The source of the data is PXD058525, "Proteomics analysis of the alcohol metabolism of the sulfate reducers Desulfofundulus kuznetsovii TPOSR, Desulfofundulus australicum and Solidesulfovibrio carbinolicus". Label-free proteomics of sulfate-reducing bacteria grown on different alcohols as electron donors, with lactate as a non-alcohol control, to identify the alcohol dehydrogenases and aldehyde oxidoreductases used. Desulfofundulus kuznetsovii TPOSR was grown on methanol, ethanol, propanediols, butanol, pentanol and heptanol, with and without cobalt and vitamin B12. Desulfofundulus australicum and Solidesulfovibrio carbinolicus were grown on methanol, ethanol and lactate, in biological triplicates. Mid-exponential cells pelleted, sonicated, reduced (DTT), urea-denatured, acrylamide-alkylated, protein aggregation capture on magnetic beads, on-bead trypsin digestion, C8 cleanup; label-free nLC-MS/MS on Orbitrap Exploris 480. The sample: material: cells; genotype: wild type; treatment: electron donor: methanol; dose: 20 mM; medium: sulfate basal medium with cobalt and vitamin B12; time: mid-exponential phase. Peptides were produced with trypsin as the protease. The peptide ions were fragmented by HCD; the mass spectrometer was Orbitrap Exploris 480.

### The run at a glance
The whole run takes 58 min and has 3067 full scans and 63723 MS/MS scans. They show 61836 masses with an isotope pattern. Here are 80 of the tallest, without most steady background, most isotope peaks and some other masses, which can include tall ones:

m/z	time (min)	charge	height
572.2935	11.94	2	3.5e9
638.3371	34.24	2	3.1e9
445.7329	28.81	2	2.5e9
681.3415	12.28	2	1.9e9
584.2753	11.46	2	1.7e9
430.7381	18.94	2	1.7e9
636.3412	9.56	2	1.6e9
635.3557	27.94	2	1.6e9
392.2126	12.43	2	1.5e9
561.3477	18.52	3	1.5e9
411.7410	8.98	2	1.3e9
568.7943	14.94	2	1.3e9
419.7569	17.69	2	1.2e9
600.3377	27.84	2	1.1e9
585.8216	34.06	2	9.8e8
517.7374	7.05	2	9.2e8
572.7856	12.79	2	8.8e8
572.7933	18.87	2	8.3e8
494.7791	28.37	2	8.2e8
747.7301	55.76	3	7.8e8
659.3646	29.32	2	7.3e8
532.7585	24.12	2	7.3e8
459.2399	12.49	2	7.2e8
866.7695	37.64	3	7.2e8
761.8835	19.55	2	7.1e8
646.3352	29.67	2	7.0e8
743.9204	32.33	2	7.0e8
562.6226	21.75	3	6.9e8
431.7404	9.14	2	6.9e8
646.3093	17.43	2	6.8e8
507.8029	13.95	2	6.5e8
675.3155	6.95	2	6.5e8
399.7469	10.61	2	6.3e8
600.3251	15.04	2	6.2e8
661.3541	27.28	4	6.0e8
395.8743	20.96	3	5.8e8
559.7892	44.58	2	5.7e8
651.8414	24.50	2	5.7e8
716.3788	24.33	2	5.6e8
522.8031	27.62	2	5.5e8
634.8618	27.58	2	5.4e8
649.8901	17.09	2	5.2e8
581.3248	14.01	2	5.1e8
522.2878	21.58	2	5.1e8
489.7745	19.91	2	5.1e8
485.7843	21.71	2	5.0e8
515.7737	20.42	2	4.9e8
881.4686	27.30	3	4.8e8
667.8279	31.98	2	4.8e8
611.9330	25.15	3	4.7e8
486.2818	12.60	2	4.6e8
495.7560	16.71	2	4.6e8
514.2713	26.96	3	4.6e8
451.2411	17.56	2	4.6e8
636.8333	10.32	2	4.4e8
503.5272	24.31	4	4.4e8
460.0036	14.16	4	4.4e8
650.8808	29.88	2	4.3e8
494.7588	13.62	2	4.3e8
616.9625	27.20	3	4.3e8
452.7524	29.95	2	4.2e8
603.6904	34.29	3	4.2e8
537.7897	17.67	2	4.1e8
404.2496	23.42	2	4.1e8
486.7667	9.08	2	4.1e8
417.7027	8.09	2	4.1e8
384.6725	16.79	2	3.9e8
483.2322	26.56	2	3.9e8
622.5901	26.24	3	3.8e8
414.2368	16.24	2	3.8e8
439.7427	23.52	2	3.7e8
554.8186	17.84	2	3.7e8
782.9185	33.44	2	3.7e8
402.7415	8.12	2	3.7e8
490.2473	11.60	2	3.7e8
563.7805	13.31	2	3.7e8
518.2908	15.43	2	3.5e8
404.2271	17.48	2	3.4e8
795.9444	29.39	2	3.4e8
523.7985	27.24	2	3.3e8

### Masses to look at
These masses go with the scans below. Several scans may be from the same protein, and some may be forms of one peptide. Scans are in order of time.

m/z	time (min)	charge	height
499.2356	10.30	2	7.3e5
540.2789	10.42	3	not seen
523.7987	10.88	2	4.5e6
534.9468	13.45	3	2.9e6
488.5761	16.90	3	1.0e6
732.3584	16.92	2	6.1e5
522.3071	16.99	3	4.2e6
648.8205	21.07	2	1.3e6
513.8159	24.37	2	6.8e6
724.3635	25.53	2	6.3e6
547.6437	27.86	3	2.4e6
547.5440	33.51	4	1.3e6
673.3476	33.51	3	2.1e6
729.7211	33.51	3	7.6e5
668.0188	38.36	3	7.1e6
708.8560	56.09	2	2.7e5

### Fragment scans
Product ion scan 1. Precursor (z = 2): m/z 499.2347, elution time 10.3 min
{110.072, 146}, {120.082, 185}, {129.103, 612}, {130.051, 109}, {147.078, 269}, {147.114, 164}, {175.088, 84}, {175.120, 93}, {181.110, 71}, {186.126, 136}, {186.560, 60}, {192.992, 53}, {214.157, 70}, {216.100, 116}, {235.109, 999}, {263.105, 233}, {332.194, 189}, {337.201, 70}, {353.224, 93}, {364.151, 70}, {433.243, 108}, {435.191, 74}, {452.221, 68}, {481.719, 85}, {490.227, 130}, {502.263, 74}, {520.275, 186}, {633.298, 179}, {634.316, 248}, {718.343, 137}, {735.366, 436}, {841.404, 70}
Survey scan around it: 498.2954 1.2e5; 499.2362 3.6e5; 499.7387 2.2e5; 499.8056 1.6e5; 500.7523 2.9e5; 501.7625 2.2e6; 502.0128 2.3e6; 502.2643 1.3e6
Fragment ions: [(147.078, "y(1)"), (332.194, "y(3)"), (433.243, "y(4)"), (520.275, "y(5)"), (634.316, "y(6)"), (735.366, "y(7)"), (263.105, "b(2)"), (364.151, "b(3)"), (130.051, "y(1)-NH3"), (502.263, "y(5)-H2O"), (718.343, "y(7)-NH3"), (235.109, "a(2)"), (490.227, "precursor-H2O(2+)"), (186.126, "int(GK)"), (216.100, "int(TN)"), (120.082, "immonium F")]
Sequences that fit:
#1 DFTNSTGKQ (99%)

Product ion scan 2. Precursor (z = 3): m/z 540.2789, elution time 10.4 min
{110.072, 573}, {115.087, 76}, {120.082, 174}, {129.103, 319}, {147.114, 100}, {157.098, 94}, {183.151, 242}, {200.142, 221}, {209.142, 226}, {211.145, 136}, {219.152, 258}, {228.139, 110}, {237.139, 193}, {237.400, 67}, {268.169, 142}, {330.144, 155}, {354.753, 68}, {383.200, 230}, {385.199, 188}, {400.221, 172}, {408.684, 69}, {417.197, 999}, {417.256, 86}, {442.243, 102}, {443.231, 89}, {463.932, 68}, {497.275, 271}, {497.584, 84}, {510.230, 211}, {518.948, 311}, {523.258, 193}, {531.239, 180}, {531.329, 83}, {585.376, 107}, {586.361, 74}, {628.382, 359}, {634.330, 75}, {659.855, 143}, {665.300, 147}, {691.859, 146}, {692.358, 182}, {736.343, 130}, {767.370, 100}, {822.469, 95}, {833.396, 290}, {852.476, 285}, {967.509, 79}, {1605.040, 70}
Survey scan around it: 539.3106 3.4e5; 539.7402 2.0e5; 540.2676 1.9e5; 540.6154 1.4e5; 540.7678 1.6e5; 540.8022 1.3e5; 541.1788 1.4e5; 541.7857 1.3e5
Fragment ions: [(147.114, "y(1)"), (531.329, "y(4)"), (628.382, "y(5)"), (822.469, "y(7)"), (634.330, "y(11)(2+)"), (691.859, "y(12)(2+)"), (237.139, "b(2)"), (129.103, "y(1)-H2O"), (200.142, "y(3)-NH3(2+)"), (659.855, "y(12)-CH4SO(2+)"), (209.142, "a(2)"), (518.948, "precursor-CH4SO(3+)"), (110.072, "immonium H"), (692.358, "y(12)(2+) M+1")]
Sequences that fit:
#1 HVDGM(ox)LQGHPDRLK (90%)

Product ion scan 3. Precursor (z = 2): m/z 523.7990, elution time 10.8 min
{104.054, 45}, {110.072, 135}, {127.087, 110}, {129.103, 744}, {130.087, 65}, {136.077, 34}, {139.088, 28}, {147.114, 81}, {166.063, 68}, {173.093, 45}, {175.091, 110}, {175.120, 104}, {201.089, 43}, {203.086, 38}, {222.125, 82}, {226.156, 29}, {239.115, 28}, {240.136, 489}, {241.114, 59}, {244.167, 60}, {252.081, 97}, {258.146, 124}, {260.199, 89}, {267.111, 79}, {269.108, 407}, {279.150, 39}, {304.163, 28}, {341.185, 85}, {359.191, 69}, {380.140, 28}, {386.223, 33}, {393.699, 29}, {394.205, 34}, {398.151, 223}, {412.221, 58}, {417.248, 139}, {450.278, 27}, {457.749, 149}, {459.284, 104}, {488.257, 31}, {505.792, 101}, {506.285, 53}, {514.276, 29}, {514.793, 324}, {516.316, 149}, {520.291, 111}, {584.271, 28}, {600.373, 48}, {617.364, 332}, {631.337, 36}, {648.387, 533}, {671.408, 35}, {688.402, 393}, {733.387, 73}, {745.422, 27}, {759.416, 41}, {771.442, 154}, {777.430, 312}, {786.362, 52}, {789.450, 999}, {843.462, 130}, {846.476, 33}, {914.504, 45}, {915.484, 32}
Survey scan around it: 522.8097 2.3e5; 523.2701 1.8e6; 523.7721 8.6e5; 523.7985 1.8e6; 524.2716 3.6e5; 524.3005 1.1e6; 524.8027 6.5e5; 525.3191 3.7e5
Fragment ions: [(175.120, "y(1)"), (304.163, "y(2)"), (417.248, "y(3)"), (516.316, "y(4)"), (617.364, "y(5)"), (688.402, "y(6)"), (789.450, "y(7)"), (258.146, "b(2)"), (359.191, "b(3)"), (771.442, "y(7)-H2O"), (386.223, "y(7)-H2O(2+)"), (240.136, "b(2)-H2O"), (341.185, "b(3)-H2O"), (412.221, "b(4)-H2O"), (514.793, "precursor-H2O(2+)"), (173.093, "int(TA)")]
Sequences that fit:
#1 EKTATVLER (99%)

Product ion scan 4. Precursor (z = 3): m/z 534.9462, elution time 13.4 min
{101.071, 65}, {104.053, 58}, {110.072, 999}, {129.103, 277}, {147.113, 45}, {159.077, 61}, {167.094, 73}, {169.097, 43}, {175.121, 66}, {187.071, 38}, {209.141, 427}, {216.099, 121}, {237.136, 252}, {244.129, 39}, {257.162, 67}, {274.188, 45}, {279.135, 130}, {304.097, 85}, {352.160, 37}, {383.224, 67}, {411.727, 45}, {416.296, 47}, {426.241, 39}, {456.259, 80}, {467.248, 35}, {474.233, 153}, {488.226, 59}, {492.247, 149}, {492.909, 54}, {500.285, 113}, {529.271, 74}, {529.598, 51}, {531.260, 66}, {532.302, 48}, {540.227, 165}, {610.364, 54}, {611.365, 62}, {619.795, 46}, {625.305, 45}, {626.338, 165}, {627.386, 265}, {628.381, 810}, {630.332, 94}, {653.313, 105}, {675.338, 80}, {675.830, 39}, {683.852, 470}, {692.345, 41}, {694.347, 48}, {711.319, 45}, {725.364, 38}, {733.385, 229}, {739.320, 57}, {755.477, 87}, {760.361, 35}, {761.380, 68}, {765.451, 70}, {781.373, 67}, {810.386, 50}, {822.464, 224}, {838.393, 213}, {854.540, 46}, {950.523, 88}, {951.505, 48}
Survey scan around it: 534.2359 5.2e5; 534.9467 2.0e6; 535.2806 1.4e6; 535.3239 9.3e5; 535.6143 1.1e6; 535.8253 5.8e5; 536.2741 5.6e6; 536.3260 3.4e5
Against scan 2, the neutral mass is about 16.00 Da lighter. Recurring here: that scan's b(2), y(1), y(5) and y(7). Shifted by that mass, divided by the ion's charge: that scan's y(11)(2+) to 626.338, y(12)(2+) to 683.852.
Fragment ions: [(147.113, "y(1)"), (416.296, "y(3)"), (628.381, "y(5)"), (765.451, "y(6)"), (383.224, "y(6)(2+)"), (822.464, "y(7)"), (950.523, "y(8)"), (532.302, "y(9)(2+)"), (626.338, "y(11)(2+)"), (683.852, "y(12)(2+)"), (733.385, "y(13)(2+)"), (237.136, "b(2)"), (352.160, "b(3)"), (540.227, "b(5)"), (653.313, "b(6)"), (781.373, "b(7)"), (838.393, "b(8)"), (488.226, "b(9)(2+)"), (129.103, "y(1)-H2O"), (257.162, "y(4)-H2O(2+)"), (610.364, "y(5)-H2O"), (467.248, "y(8)-NH3(2+)"), (675.338, "y(12)-NH3(2+)"), (209.141, "a(2)"), (529.271, "precursor-NH3(3+)"), (304.097, "int(DGM)"), (101.071, "immonium Q"), (104.053, "immonium M"), (110.072, "immonium H")]
Sequences that fit:
#1 HVDGMLQGHPDRLK (99%)

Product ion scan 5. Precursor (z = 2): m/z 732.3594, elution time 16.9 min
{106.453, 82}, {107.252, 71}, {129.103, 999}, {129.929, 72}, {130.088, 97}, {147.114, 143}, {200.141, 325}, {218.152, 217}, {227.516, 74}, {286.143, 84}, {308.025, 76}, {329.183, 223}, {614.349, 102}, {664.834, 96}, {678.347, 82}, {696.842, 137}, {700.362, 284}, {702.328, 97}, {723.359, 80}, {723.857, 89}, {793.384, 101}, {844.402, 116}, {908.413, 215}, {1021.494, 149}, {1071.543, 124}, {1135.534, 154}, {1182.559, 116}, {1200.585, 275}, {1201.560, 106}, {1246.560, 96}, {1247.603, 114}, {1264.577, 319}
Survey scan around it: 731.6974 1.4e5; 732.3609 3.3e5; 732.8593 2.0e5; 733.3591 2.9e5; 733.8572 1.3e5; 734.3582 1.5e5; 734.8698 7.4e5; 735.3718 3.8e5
Fragment ions: [(147.114, "y(1)"), (218.152, "y(2)"), (678.347, "y(6)"), (793.384, "y(7)"), (908.413, "y(8)"), (1021.494, "y(9)"), (1135.534, "y(10)"), (1264.577, "y(11)"), (696.842, "y(12)(2+)"), (200.141, "b(2)"), (329.183, "b(3)"), (1246.560, "b(11)"), (129.103, "y(1)-H2O"), (130.088, "y(1)-NH3"), (1071.543, "y(10)-CH4SO"), (1200.585, "y(11)-CH4SO"), (700.362, "precursor-CH4SO(2+)"), (723.359, "precursor-H2O(2+)"), (723.857, "precursor-NH3(2+)")]
Sequences that fit:
#1 AKENLDDLM(ox)AEAK (99%)

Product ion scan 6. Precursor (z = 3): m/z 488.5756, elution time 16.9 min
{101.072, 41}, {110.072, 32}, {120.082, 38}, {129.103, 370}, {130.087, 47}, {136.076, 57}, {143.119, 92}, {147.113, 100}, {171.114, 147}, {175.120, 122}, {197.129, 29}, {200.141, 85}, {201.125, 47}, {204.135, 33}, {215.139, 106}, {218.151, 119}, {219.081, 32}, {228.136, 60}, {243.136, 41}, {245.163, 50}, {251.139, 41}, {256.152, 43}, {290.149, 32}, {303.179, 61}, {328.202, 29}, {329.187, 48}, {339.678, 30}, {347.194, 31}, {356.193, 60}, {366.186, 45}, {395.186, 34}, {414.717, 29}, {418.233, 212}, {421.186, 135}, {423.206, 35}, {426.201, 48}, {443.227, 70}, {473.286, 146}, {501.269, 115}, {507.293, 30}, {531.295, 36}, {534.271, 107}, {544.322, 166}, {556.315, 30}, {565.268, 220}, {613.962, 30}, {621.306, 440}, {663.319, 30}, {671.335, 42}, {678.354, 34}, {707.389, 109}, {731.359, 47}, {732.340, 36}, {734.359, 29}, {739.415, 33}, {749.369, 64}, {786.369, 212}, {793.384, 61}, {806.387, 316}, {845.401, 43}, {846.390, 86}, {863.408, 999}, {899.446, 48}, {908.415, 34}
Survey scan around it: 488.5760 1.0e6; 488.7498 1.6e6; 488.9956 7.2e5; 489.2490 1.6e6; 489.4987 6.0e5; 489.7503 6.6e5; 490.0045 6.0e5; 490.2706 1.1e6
The same neutral mass as scan 5, in a different charge state and at about the same time. Shared peaks include scan 5's b(2), b(3), y(1), y(2), y(6), y(7) and y(8).
Fragment ions: [(147.113, "y(1)"), (218.151, "y(2)"), (347.194, "y(3)"), (418.233, "y(4)"), (565.268, "y(5)"), (678.354, "y(6)"), (339.678, "y(6)(2+)"), (793.384, "y(7)"), (908.415, "y(8)"), (200.141, "b(2)"), (329.187, "b(3)"), (443.227, "b(4)"), (556.315, "b(5)"), (671.335, "b(6)"), (786.369, "b(7)"), (899.446, "b(8)"), (129.103, "y(1)-H2O"), (130.087, "y(1)-NH3"), (201.125, "y(2)-NH3"), (501.269, "y(5)-CH4SO"), (426.201, "b(4)-NH3")]
Sequences that fit:
#1 AKENLDDLM(ox)AEAK (99%)
Apparently also in the isolation window: IGGQSIMDR/2 at m/z 488.75, with b(2) 171.114, y(1) 175.120, b(3) 228.136, y(2) 290.149, b(4) 356.193, y(3) 421.186, y(4) 534.271, y(5) 621.306, y(6) 749.369, y(7) 806.387, y(8) 863.408

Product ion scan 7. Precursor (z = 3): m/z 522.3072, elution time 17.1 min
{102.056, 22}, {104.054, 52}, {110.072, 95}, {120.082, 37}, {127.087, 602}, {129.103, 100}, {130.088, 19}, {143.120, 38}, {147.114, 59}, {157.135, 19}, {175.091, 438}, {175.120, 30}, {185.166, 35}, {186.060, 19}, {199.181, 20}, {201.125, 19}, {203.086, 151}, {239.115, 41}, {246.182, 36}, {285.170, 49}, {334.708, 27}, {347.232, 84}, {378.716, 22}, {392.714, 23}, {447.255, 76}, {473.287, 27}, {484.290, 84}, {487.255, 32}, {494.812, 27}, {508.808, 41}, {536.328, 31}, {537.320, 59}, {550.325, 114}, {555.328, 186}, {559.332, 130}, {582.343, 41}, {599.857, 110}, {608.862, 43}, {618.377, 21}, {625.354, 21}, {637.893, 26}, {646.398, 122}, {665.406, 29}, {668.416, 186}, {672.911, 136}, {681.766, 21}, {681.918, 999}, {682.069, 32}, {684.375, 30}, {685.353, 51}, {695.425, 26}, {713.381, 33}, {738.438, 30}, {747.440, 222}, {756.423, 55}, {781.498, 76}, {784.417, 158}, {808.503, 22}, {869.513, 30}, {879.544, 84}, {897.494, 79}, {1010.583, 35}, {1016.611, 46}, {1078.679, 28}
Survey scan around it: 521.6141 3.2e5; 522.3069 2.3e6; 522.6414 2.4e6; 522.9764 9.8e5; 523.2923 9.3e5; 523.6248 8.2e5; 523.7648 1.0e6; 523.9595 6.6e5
Fragment ions: [(147.114, "y(1)"), (246.182, "y(2)"), (347.232, "y(3)"), (484.290, "y(4)"), (555.328, "y(5)"), (668.416, "y(6)"), (334.708, "y(6)(2+)"), (781.498, "y(7)"), (1078.679, "y(10)"), (646.398, "y(12)(2+)"), (681.918, "y(13)(2+)"), (747.440, "y(14)(2+)"), (203.086, "b(2)"), (685.353, "b(7)"), (784.417, "b(8)"), (392.714, "b(8)(2+)"), (897.494, "b(9)"), (1010.583, "b(10)"), (129.103, "y(1)-H2O"), (130.088, "y(1)-NH3"), (537.320, "y(5)-H2O"), (637.893, "y(12)-NH3(2+)"), (672.911, "y(13)-H2O(2+)"), (738.438, "y(14)-H2O(2+)"), (175.091, "a(2)"), (756.423, "a(8)"), (869.513, "a(9)"), (201.125, "int(TV)"), (239.115, "int(HT)"), (285.170, "int(AGR)"), (104.054, "immonium M"), (110.072, "immonium H")]
Sequences that fit:
#1 AMAGRPTVIIAHTVK (99%)

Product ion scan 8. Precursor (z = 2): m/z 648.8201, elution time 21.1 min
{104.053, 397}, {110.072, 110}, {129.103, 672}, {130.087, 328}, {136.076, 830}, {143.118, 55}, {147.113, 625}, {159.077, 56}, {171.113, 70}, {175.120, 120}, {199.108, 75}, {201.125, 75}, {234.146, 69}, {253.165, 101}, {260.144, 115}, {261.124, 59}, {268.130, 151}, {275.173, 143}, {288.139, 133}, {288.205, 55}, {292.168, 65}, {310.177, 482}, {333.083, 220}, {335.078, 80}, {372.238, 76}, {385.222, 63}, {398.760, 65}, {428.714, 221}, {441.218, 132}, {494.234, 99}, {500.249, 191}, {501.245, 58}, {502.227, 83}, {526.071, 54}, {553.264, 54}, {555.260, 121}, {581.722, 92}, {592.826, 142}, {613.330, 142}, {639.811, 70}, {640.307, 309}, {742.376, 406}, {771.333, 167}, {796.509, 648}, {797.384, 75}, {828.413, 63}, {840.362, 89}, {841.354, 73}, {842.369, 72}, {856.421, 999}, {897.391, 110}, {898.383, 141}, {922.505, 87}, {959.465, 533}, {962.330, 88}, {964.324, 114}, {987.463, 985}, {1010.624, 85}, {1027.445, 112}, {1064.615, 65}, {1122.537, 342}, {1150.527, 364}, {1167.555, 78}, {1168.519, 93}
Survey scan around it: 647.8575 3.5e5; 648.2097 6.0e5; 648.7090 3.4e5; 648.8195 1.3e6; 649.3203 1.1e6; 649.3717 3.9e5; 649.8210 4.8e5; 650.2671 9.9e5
Fragment ions: [(147.113, "y(1)"), (310.177, "y(2)"), (441.218, "y(3)"), (555.260, "y(4)"), (797.384, "y(6)"), (1027.445, "y(8)"), (385.222, "b(3)"), (500.249, "b(4)"), (613.330, "b(5)"), (742.376, "b(6)"), (856.421, "b(7)"), (428.714, "b(7)(2+)"), (987.463, "b(8)"), (494.234, "b(8)(2+)"), (1150.527, "b(9)"), (129.103, "y(1)-H2O"), (130.087, "y(1)-NH3"), (292.168, "y(2)-H2O"), (253.165, "b(2)-NH3"), (959.465, "a(8)"), (1122.537, "a(9)"), (639.811, "precursor-H2O(2+)"), (640.307, "precursor-NH3(2+)"), (104.053, "immonium M"), (136.076, "immonium Y")]
Sequences that fit:
#1 LRDDIENMYK (99%)

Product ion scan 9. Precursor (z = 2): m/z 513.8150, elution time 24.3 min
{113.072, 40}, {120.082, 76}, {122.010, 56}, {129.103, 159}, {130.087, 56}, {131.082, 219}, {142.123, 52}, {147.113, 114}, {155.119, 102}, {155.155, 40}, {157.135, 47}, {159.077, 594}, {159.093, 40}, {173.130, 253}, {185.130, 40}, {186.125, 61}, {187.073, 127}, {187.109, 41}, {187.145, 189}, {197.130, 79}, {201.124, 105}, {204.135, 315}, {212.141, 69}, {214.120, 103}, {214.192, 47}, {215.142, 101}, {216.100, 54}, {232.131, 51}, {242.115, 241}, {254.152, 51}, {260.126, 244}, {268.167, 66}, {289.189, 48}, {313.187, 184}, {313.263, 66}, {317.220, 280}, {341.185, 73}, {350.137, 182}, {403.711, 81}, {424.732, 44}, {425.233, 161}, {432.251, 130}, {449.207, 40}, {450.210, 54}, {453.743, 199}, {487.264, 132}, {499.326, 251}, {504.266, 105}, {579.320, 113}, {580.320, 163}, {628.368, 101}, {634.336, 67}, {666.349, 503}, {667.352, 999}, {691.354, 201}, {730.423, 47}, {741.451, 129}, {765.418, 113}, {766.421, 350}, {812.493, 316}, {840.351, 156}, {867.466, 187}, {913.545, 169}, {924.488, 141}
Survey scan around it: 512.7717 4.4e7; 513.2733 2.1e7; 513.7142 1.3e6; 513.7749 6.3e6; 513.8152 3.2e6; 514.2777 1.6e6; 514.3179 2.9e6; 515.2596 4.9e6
Fragment ions: [(147.113, "y(1)"), (289.189, "y(3)"), (499.326, "y(5)"), (628.368, "y(6)"), (741.451, "y(7)"), (812.493, "y(8)"), (913.545, "y(9)"), (215.142, "b(2)"), (129.103, "y(1)-H2O"), (130.087, "y(1)-NH3"), (201.124, "y(2)-NH3"), (197.130, "b(2)-H2O"), (268.167, "b(3)-H2O"), (187.145, "a(2)")]
Sequences that fit:
#1 ITALEPLAAK (99%)

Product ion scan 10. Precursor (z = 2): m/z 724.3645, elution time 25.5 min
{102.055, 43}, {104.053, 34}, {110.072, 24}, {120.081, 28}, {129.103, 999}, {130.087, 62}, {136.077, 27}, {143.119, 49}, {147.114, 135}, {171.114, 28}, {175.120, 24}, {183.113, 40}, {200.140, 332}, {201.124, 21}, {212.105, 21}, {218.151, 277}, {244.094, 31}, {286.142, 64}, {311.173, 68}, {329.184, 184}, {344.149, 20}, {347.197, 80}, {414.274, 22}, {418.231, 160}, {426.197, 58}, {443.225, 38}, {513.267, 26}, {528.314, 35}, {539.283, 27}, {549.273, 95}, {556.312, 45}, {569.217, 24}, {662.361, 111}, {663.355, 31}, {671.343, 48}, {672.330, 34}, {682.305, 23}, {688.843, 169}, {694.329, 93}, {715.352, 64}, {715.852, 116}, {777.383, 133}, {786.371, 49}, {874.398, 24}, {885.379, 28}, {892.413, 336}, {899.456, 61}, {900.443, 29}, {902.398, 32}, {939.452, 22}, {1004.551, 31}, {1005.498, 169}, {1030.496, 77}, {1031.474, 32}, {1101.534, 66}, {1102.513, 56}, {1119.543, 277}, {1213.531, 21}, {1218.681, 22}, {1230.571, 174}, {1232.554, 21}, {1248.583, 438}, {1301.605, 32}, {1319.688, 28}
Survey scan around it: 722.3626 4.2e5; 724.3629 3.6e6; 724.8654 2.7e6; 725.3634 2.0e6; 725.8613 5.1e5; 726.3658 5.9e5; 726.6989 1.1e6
Against scan 5, this peptide measures about 15.99 Da lighter. The peaks in common include that scan's b(2), b(3), y(1) and y(2). Shifted by that mass: that scan's b(11) to 1230.571, y(6) to 662.361, y(7) to 777.383, y(8) to 892.413, y(9) to 1005.498.
Fragment ions: [(147.114, "y(1)"), (218.151, "y(2)"), (347.197, "y(3)"), (418.231, "y(4)"), (549.273, "y(5)"), (662.361, "y(6)"), (777.383, "y(7)"), (892.413, "y(8)"), (1005.498, "y(9)"), (1119.543, "y(10)"), (1248.583, "y(11)"), (688.843, "y(12)(2+)"), (200.140, "b(2)"), (329.184, "b(3)"), (443.225, "b(4)"), (556.312, "b(5)"), (671.343, "b(6)"), (786.371, "b(7)"), (899.456, "b(8)"), (1030.496, "b(9)"), (1101.534, "b(10)"), (1230.571, "b(11)"), (1301.605, "b(12)"), (129.103, "y(1)-H2O"), (130.087, "y(1)-NH3"), (201.124, "y(2)-NH3"), (874.398, "y(8)-H2O"), (1102.513, "y(10)-NH3"), (183.113, "b(2)-NH3"), (311.173, "b(3)-H2O"), (426.197, "b(4)-NH3"), (539.283, "b(5)-NH3"), (1213.531, "b(11)-NH3"), (528.314, "a(5)"), (715.352, "precursor-H2O(2+)"), (715.852, "precursor-NH3(2+)"), (244.094, "int(EN)"), (344.149, "int(LDD)"), (102.055, "immonium E"), (104.053, "immonium M")]
Sequences that fit:
#1 AKENLDDLMAEAK (99%)

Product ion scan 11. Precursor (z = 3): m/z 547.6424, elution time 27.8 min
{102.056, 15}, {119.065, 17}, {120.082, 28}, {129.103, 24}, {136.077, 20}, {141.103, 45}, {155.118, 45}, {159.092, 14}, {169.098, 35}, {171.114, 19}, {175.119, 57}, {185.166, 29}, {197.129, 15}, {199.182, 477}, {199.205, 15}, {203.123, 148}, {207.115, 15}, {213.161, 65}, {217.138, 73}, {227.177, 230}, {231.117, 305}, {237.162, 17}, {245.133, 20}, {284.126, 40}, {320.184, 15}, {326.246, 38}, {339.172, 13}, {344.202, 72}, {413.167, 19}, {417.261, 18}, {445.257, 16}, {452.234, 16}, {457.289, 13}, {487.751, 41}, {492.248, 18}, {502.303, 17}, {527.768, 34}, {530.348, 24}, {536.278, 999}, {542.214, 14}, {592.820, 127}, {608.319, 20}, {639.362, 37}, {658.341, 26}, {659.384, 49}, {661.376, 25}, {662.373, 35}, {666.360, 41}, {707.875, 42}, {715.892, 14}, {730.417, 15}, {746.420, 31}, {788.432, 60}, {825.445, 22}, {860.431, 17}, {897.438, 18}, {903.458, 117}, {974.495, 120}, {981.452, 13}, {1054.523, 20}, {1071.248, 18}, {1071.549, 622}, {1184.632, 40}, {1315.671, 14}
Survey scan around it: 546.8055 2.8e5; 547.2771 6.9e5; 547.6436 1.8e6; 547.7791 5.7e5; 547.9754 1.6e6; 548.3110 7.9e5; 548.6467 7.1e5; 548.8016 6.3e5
Fragment ions: [(175.119, "y(1)"), (417.261, "y(3)"), (530.348, "y(4)"), (659.384, "y(5)"), (788.432, "y(6)"), (903.458, "y(7)"), (452.234, "y(7)(2+)"), (974.495, "y(8)"), (487.751, "y(8)(2+)"), (1071.549, "y(9)"), (536.278, "y(9)(2+)"), (1184.632, "y(10)"), (592.820, "y(10)(2+)"), (1315.671, "y(11)"), (658.341, "y(11)(2+)"), (707.875, "y(12)(2+)"), (227.177, "b(2)"), (326.246, "b(3)"), (457.289, "b(4)"), (1054.523, "y(9)-NH3"), (527.768, "y(9)-NH3(2+)"), (199.182, "a(2)"), (141.103, "int(PA-CO)"), (169.098, "int(PA)"), (185.166, "int(IV-CO)"), (203.123, "int(VM-CO)"), (213.161, "int(IV)"), (217.138, "int(MI-CO)"), (231.117, "int(VM)"), (245.133, "int(MI)"), (284.126, "int(PAD)"), (344.202, "int(IVM)"), (413.167, "int(PADE)"), (542.214, "int(PADEE)"), (102.056, "immonium E")]
Sequences that fit:
#1 IIVMIPADEELNKR (99%)

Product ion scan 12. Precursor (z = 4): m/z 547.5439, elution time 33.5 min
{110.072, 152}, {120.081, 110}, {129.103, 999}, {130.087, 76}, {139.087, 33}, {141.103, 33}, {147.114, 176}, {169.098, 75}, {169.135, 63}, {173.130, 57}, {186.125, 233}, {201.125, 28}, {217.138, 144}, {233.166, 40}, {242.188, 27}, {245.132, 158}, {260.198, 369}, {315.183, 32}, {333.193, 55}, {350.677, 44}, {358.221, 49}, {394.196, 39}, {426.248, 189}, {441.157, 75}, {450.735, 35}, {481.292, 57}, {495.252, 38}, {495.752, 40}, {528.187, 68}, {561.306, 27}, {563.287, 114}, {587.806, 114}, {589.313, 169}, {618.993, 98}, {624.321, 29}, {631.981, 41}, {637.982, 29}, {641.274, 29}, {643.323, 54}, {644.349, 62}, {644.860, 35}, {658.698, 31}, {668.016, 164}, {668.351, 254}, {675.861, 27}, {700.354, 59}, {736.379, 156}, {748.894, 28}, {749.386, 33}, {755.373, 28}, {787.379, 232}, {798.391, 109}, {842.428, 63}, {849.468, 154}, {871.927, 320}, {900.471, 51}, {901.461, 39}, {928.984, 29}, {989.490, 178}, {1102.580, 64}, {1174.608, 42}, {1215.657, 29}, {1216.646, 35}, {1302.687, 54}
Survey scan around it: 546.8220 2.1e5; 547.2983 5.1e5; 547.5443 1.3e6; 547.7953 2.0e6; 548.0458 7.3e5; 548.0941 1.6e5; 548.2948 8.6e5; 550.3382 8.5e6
Fragment ions: [(147.114, "y(1)"), (260.198, "y(2)"), (563.287, "y(5)"), (700.354, "y(6)"), (350.677, "y(6)(2+)"), (787.379, "y(7)"), (394.196, "y(7)(2+)"), (900.471, "y(8)"), (450.735, "y(8)(2+)"), (618.993, "y(17)(3+)"), (668.016, "y(18)(3+)"), (186.125, "b(2)"), (333.193, "b(3)"), (1174.608, "b(11)"), (587.806, "b(11)(2+)"), (644.349, "b(12)(2+)"), (561.306, "b(16)(3+)"), (643.323, "b(18)(3+)"), (129.103, "y(1)-H2O"), (130.087, "y(1)-NH3"), (242.188, "y(2)-H2O"), (169.098, "b(2)-NH3"), (315.183, "b(3)-H2O"), (441.157, "int(HGMD)"), (110.072, "immonium H"), (120.081, "immonium F")]
Sequences that fit:
#1 GKFSIRPAMADLLSHGMDLK (99%)
Apparently also in the isolation window: IMLFYPPGR/2 at m/z 547.30, with b(2) 245.132, y(4) 426.248, y(5) 589.313, b(5) 668.351, y(6) 736.379, y(7) 849.468

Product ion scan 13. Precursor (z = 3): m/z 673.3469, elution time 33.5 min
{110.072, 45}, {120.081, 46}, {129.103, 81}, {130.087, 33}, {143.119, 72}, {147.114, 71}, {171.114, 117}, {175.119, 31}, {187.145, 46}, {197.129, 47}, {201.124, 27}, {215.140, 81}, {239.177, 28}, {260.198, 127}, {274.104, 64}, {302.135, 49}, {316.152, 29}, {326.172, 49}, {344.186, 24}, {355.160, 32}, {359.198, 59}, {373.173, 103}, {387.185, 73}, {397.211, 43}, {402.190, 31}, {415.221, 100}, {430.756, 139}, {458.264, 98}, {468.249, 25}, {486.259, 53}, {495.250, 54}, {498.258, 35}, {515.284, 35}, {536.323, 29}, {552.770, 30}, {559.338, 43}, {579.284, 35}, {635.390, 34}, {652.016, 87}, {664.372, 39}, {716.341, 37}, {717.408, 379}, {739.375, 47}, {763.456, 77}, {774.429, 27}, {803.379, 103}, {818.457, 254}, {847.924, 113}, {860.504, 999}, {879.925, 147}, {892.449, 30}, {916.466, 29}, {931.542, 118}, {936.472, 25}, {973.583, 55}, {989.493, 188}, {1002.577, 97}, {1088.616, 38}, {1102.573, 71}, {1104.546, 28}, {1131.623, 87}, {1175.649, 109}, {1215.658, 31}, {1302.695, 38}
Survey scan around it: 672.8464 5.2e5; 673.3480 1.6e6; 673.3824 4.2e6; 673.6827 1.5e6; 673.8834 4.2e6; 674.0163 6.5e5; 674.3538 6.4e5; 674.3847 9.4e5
Fragment ions: [(147.114, "y(1)"), (260.198, "y(2)"), (579.284, "y(5)"), (716.341, "y(6)"), (803.379, "y(7)"), (402.190, "y(7)(2+)"), (916.466, "y(8)"), (515.284, "y(9)(2+)"), (989.493, "b(9)"), (495.250, "b(9)(2+)"), (1102.573, "b(10)"), (1215.658, "b(11)"), (1302.695, "b(12)"), (879.925, "b(16)(2+)"), (936.472, "b(17)(2+)"), (129.103, "y(1)-H2O"), (130.087, "y(1)-NH3"), (458.264, "y(4)-CH4SO"), (739.375, "y(7)-CH4SO"), (652.016, "precursor-CH4SO(3+)"), (110.072, "immonium H"), (120.081, "immonium F")]
Sequences that fit:
#1 FSIRPAMADLLSHGM(ox)DLK (90%)
Apparently also in the isolation window: LTEALTPLFAGGR/2 at m/z 673.38, with y(1) 175.119, b(2) 215.140, b(3) 344.186, b(4) 415.221, y(7) 717.408, y(8) 818.457, y(9) 931.542, y(10) 1002.577, y(11) 1131.623

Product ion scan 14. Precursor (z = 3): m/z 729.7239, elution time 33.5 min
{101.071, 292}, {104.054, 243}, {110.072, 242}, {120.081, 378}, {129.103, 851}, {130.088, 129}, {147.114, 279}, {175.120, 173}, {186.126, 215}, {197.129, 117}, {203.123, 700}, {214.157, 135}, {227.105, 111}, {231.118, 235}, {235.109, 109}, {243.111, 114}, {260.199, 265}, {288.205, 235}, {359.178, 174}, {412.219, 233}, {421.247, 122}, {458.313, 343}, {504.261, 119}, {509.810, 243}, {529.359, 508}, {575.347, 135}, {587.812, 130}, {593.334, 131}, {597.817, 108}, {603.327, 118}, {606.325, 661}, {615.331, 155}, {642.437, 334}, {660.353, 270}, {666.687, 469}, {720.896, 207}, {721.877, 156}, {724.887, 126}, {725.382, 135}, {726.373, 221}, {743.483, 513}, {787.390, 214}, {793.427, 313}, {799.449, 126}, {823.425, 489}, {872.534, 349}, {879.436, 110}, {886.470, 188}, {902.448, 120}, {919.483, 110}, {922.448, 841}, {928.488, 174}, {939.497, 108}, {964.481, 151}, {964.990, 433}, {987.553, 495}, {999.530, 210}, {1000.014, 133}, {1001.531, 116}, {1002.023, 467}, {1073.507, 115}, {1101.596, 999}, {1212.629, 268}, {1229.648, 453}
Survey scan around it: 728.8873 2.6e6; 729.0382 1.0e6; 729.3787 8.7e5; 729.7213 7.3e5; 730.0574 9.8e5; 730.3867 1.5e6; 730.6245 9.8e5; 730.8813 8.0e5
Same neutral mass as scan 12, at another charge and at about the same time. Recurring here: that scan's b(2), b(11)(2+), y(1), y(2) and y(7).
Fragment ions: [(147.114, "y(1)"), (260.199, "y(2)"), (787.390, "y(7)"), (1001.531, "y(18)(2+)"), (186.126, "b(2)"), (587.812, "b(11)(2+)"), (964.481, "b(18)(2+)"), (129.103, "y(1)-H2O"), (130.088, "y(1)-NH3"), (919.483, "y(17)-NH3(2+)"), (104.054, "immonium M"), (110.072, "immonium H"), (120.081, "immonium F")]
Sequences that fit:
#1 GKFSIRPAMADLLSHGMDLK (90%)

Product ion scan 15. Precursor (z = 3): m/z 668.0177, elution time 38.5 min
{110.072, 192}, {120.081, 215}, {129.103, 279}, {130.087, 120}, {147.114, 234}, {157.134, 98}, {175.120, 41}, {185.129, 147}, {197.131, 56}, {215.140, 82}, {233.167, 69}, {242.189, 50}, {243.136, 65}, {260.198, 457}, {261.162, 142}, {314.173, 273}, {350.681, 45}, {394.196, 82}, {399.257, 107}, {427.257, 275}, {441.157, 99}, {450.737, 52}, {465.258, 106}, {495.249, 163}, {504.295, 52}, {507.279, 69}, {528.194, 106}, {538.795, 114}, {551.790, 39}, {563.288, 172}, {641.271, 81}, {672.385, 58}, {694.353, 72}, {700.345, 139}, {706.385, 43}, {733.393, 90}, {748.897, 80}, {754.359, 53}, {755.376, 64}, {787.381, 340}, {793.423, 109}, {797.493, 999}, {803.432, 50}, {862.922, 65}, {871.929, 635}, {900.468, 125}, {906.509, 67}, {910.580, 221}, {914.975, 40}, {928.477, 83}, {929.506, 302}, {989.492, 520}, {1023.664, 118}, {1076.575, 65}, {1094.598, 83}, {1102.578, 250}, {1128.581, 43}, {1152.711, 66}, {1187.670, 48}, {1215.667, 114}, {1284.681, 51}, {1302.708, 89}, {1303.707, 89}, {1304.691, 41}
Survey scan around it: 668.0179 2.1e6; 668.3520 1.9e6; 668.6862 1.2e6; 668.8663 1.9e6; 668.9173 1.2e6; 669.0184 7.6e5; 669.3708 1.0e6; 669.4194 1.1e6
Relative to scan 13, the neutral mass is about 15.99 Da lighter. Shared peaks include that scan's b(9), b(9)(2+), b(10), b(11), b(12), y(1) and y(2). Moved by the same mass, divided by the ion's charge: scan 13's b(16)(2+) to 871.929, b(17)(2+) to 928.477, y(5) to 563.288, y(6) to 700.345, y(7) to 787.381.
Fragment ions: [(147.114, "y(1)"), (260.198, "y(2)"), (563.288, "y(5)"), (700.345, "y(6)"), (350.681, "y(6)(2+)"), (787.381, "y(7)"), (394.196, "y(7)(2+)"), (900.468, "y(8)"), (450.737, "y(8)(2+)"), (507.279, "y(9)(2+)"), (1128.581, "y(10)"), (504.295, "b(4)"), (672.385, "b(6)"), (803.432, "b(7)"), (989.492, "b(9)"), (495.249, "b(9)(2+)"), (1102.578, "b(10)"), (551.790, "b(10)(2+)"), (1215.667, "b(11)"), (1302.708, "b(12)"), (748.897, "b(14)(2+)"), (871.929, "b(16)(2+)"), (928.477, "b(17)(2+)"), (129.103, "y(1)-H2O"), (130.087, "y(1)-NH3"), (242.189, "y(2)-H2O"), (1284.681, "b(12)-H2O"), (862.922, "b(16)-H2O(2+)"), (1187.670, "a(11)"), (441.157, "int(HGMD)"), (110.072, "immonium H"), (120.081, "immonium F"), (1303.707, "b(12) M+1")]
Sequences that fit:
#1 FSIRPAMADLLSHGMDLK (99%)
Apparently also in the isolation window: ALEIIPVEVVVR/2 at m/z 668.92, with y(1) 175.120, b(2) 185.129, b(3) 314.173, b(4) 427.257, y(7) 797.493, y(8) 910.580, y(9) 1023.664, y(10) 1152.711

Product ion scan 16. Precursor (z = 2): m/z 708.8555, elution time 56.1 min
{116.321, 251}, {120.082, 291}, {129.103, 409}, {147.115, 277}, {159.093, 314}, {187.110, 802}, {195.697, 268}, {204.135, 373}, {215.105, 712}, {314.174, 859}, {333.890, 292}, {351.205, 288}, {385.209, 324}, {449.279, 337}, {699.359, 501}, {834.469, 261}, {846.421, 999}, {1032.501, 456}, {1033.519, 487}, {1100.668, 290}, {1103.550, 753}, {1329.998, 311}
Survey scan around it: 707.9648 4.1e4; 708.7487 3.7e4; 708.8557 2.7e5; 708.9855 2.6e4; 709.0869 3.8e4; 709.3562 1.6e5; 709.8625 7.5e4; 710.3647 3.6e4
Fragment ions: [(147.115, "y(1)"), (204.135, "y(2)"), (351.205, "y(3)"), (699.359, "y(6)"), (846.421, "y(7)"), (1032.501, "y(8)"), (1103.550, "y(9)"), (215.105, "b(2)"), (314.174, "b(3)"), (385.209, "b(4)"), (129.103, "y(1)-H2O"), (187.110, "a(2)"), (120.082, "immonium F"), (159.093, "immonium W")]
Sequences that fit:
#1 DVVAWFSNFFGK (99%)

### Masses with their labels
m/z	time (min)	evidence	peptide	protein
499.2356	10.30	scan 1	DFTNSTGKQ	HTH cro/C1-type domain-containing protein (A0A4P6HM34)
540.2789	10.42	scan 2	HVDGM(ox)LQGHPDRLK	Transketolase (A0A4P6HVS2)
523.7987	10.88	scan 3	EKTATVLER	DUF1490 domain-containing protein (A0A4P6HLL9)
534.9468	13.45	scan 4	HVDGMLQGHPDRLK	Transketolase (A0A4P6HVS2)
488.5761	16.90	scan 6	AKENLDDLM(ox)AEAK	DUF1490 domain-containing protein (A0A4P6HLL9)
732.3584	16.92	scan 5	AKENLDDLM(ox)AEAK	DUF1490 domain-containing protein (A0A4P6HLL9)
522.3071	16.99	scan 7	AMAGRPTVIIAHTVK	Transketolase (A0A4P6HVS2)
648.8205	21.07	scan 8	LRDDIENMYK	HTH cro/C1-type domain-containing protein (A0A4P6HM34)
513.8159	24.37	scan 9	ITALEPLAAK	Transketolase (A0A4P6HVS2)
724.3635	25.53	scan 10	AKENLDDLMAEAK	DUF1490 domain-containing protein (A0A4P6HLL9)
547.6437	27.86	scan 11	IIVMIPADEELNKR	HTH cro/C1-type domain-containing protein (A0A4P6HM34)
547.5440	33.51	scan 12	GKFSIRPAMADLLSHGMDLK	DUF1490 domain-containing protein (A0A4P6HLL9)
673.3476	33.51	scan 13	FSIRPAMADLLSHGM(ox)DLK	DUF1490 domain-containing protein (A0A4P6HLL9)
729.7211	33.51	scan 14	GKFSIRPAMADLLSHGMDLK	DUF1490 domain-containing protein (A0A4P6HLL9)
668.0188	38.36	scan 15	FSIRPAMADLLSHGMDLK	DUF1490 domain-containing protein (A0A4P6HLL9)
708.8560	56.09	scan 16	DVVAWFSNFFGK	HTH cro/C1-type domain-containing protein (A0A4P6HM34)

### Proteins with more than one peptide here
- Scans 1, 8, 11 and 16: 4 peptides of HTH cro/C1-type domain-containing protein (C3Y92_13965, A0A4P6HM34, Solidesulfovibrio carbinolicus). These scans cover residues 122-131, 194-207, 223-234 and 262-270 of its 270 residues.
- Scans 2, 4, 7 and 9: 3 peptides of Transketolase (C3Y92_20365, A0A4P6HVS2, Solidesulfovibrio carbinolicus). These scans cover residues 96-109, 190-199 and 227-241 of its 278 residues.
- Scans 3, 5, 6, 10, 12, 13, 14 and 15: 4 peptides of DUF1490 domain-containing protein (C3Y92_13000, A0A4P6HLL9, Solidesulfovibrio carbinolicus). These scans cover residues 28-69 of its 86 residues.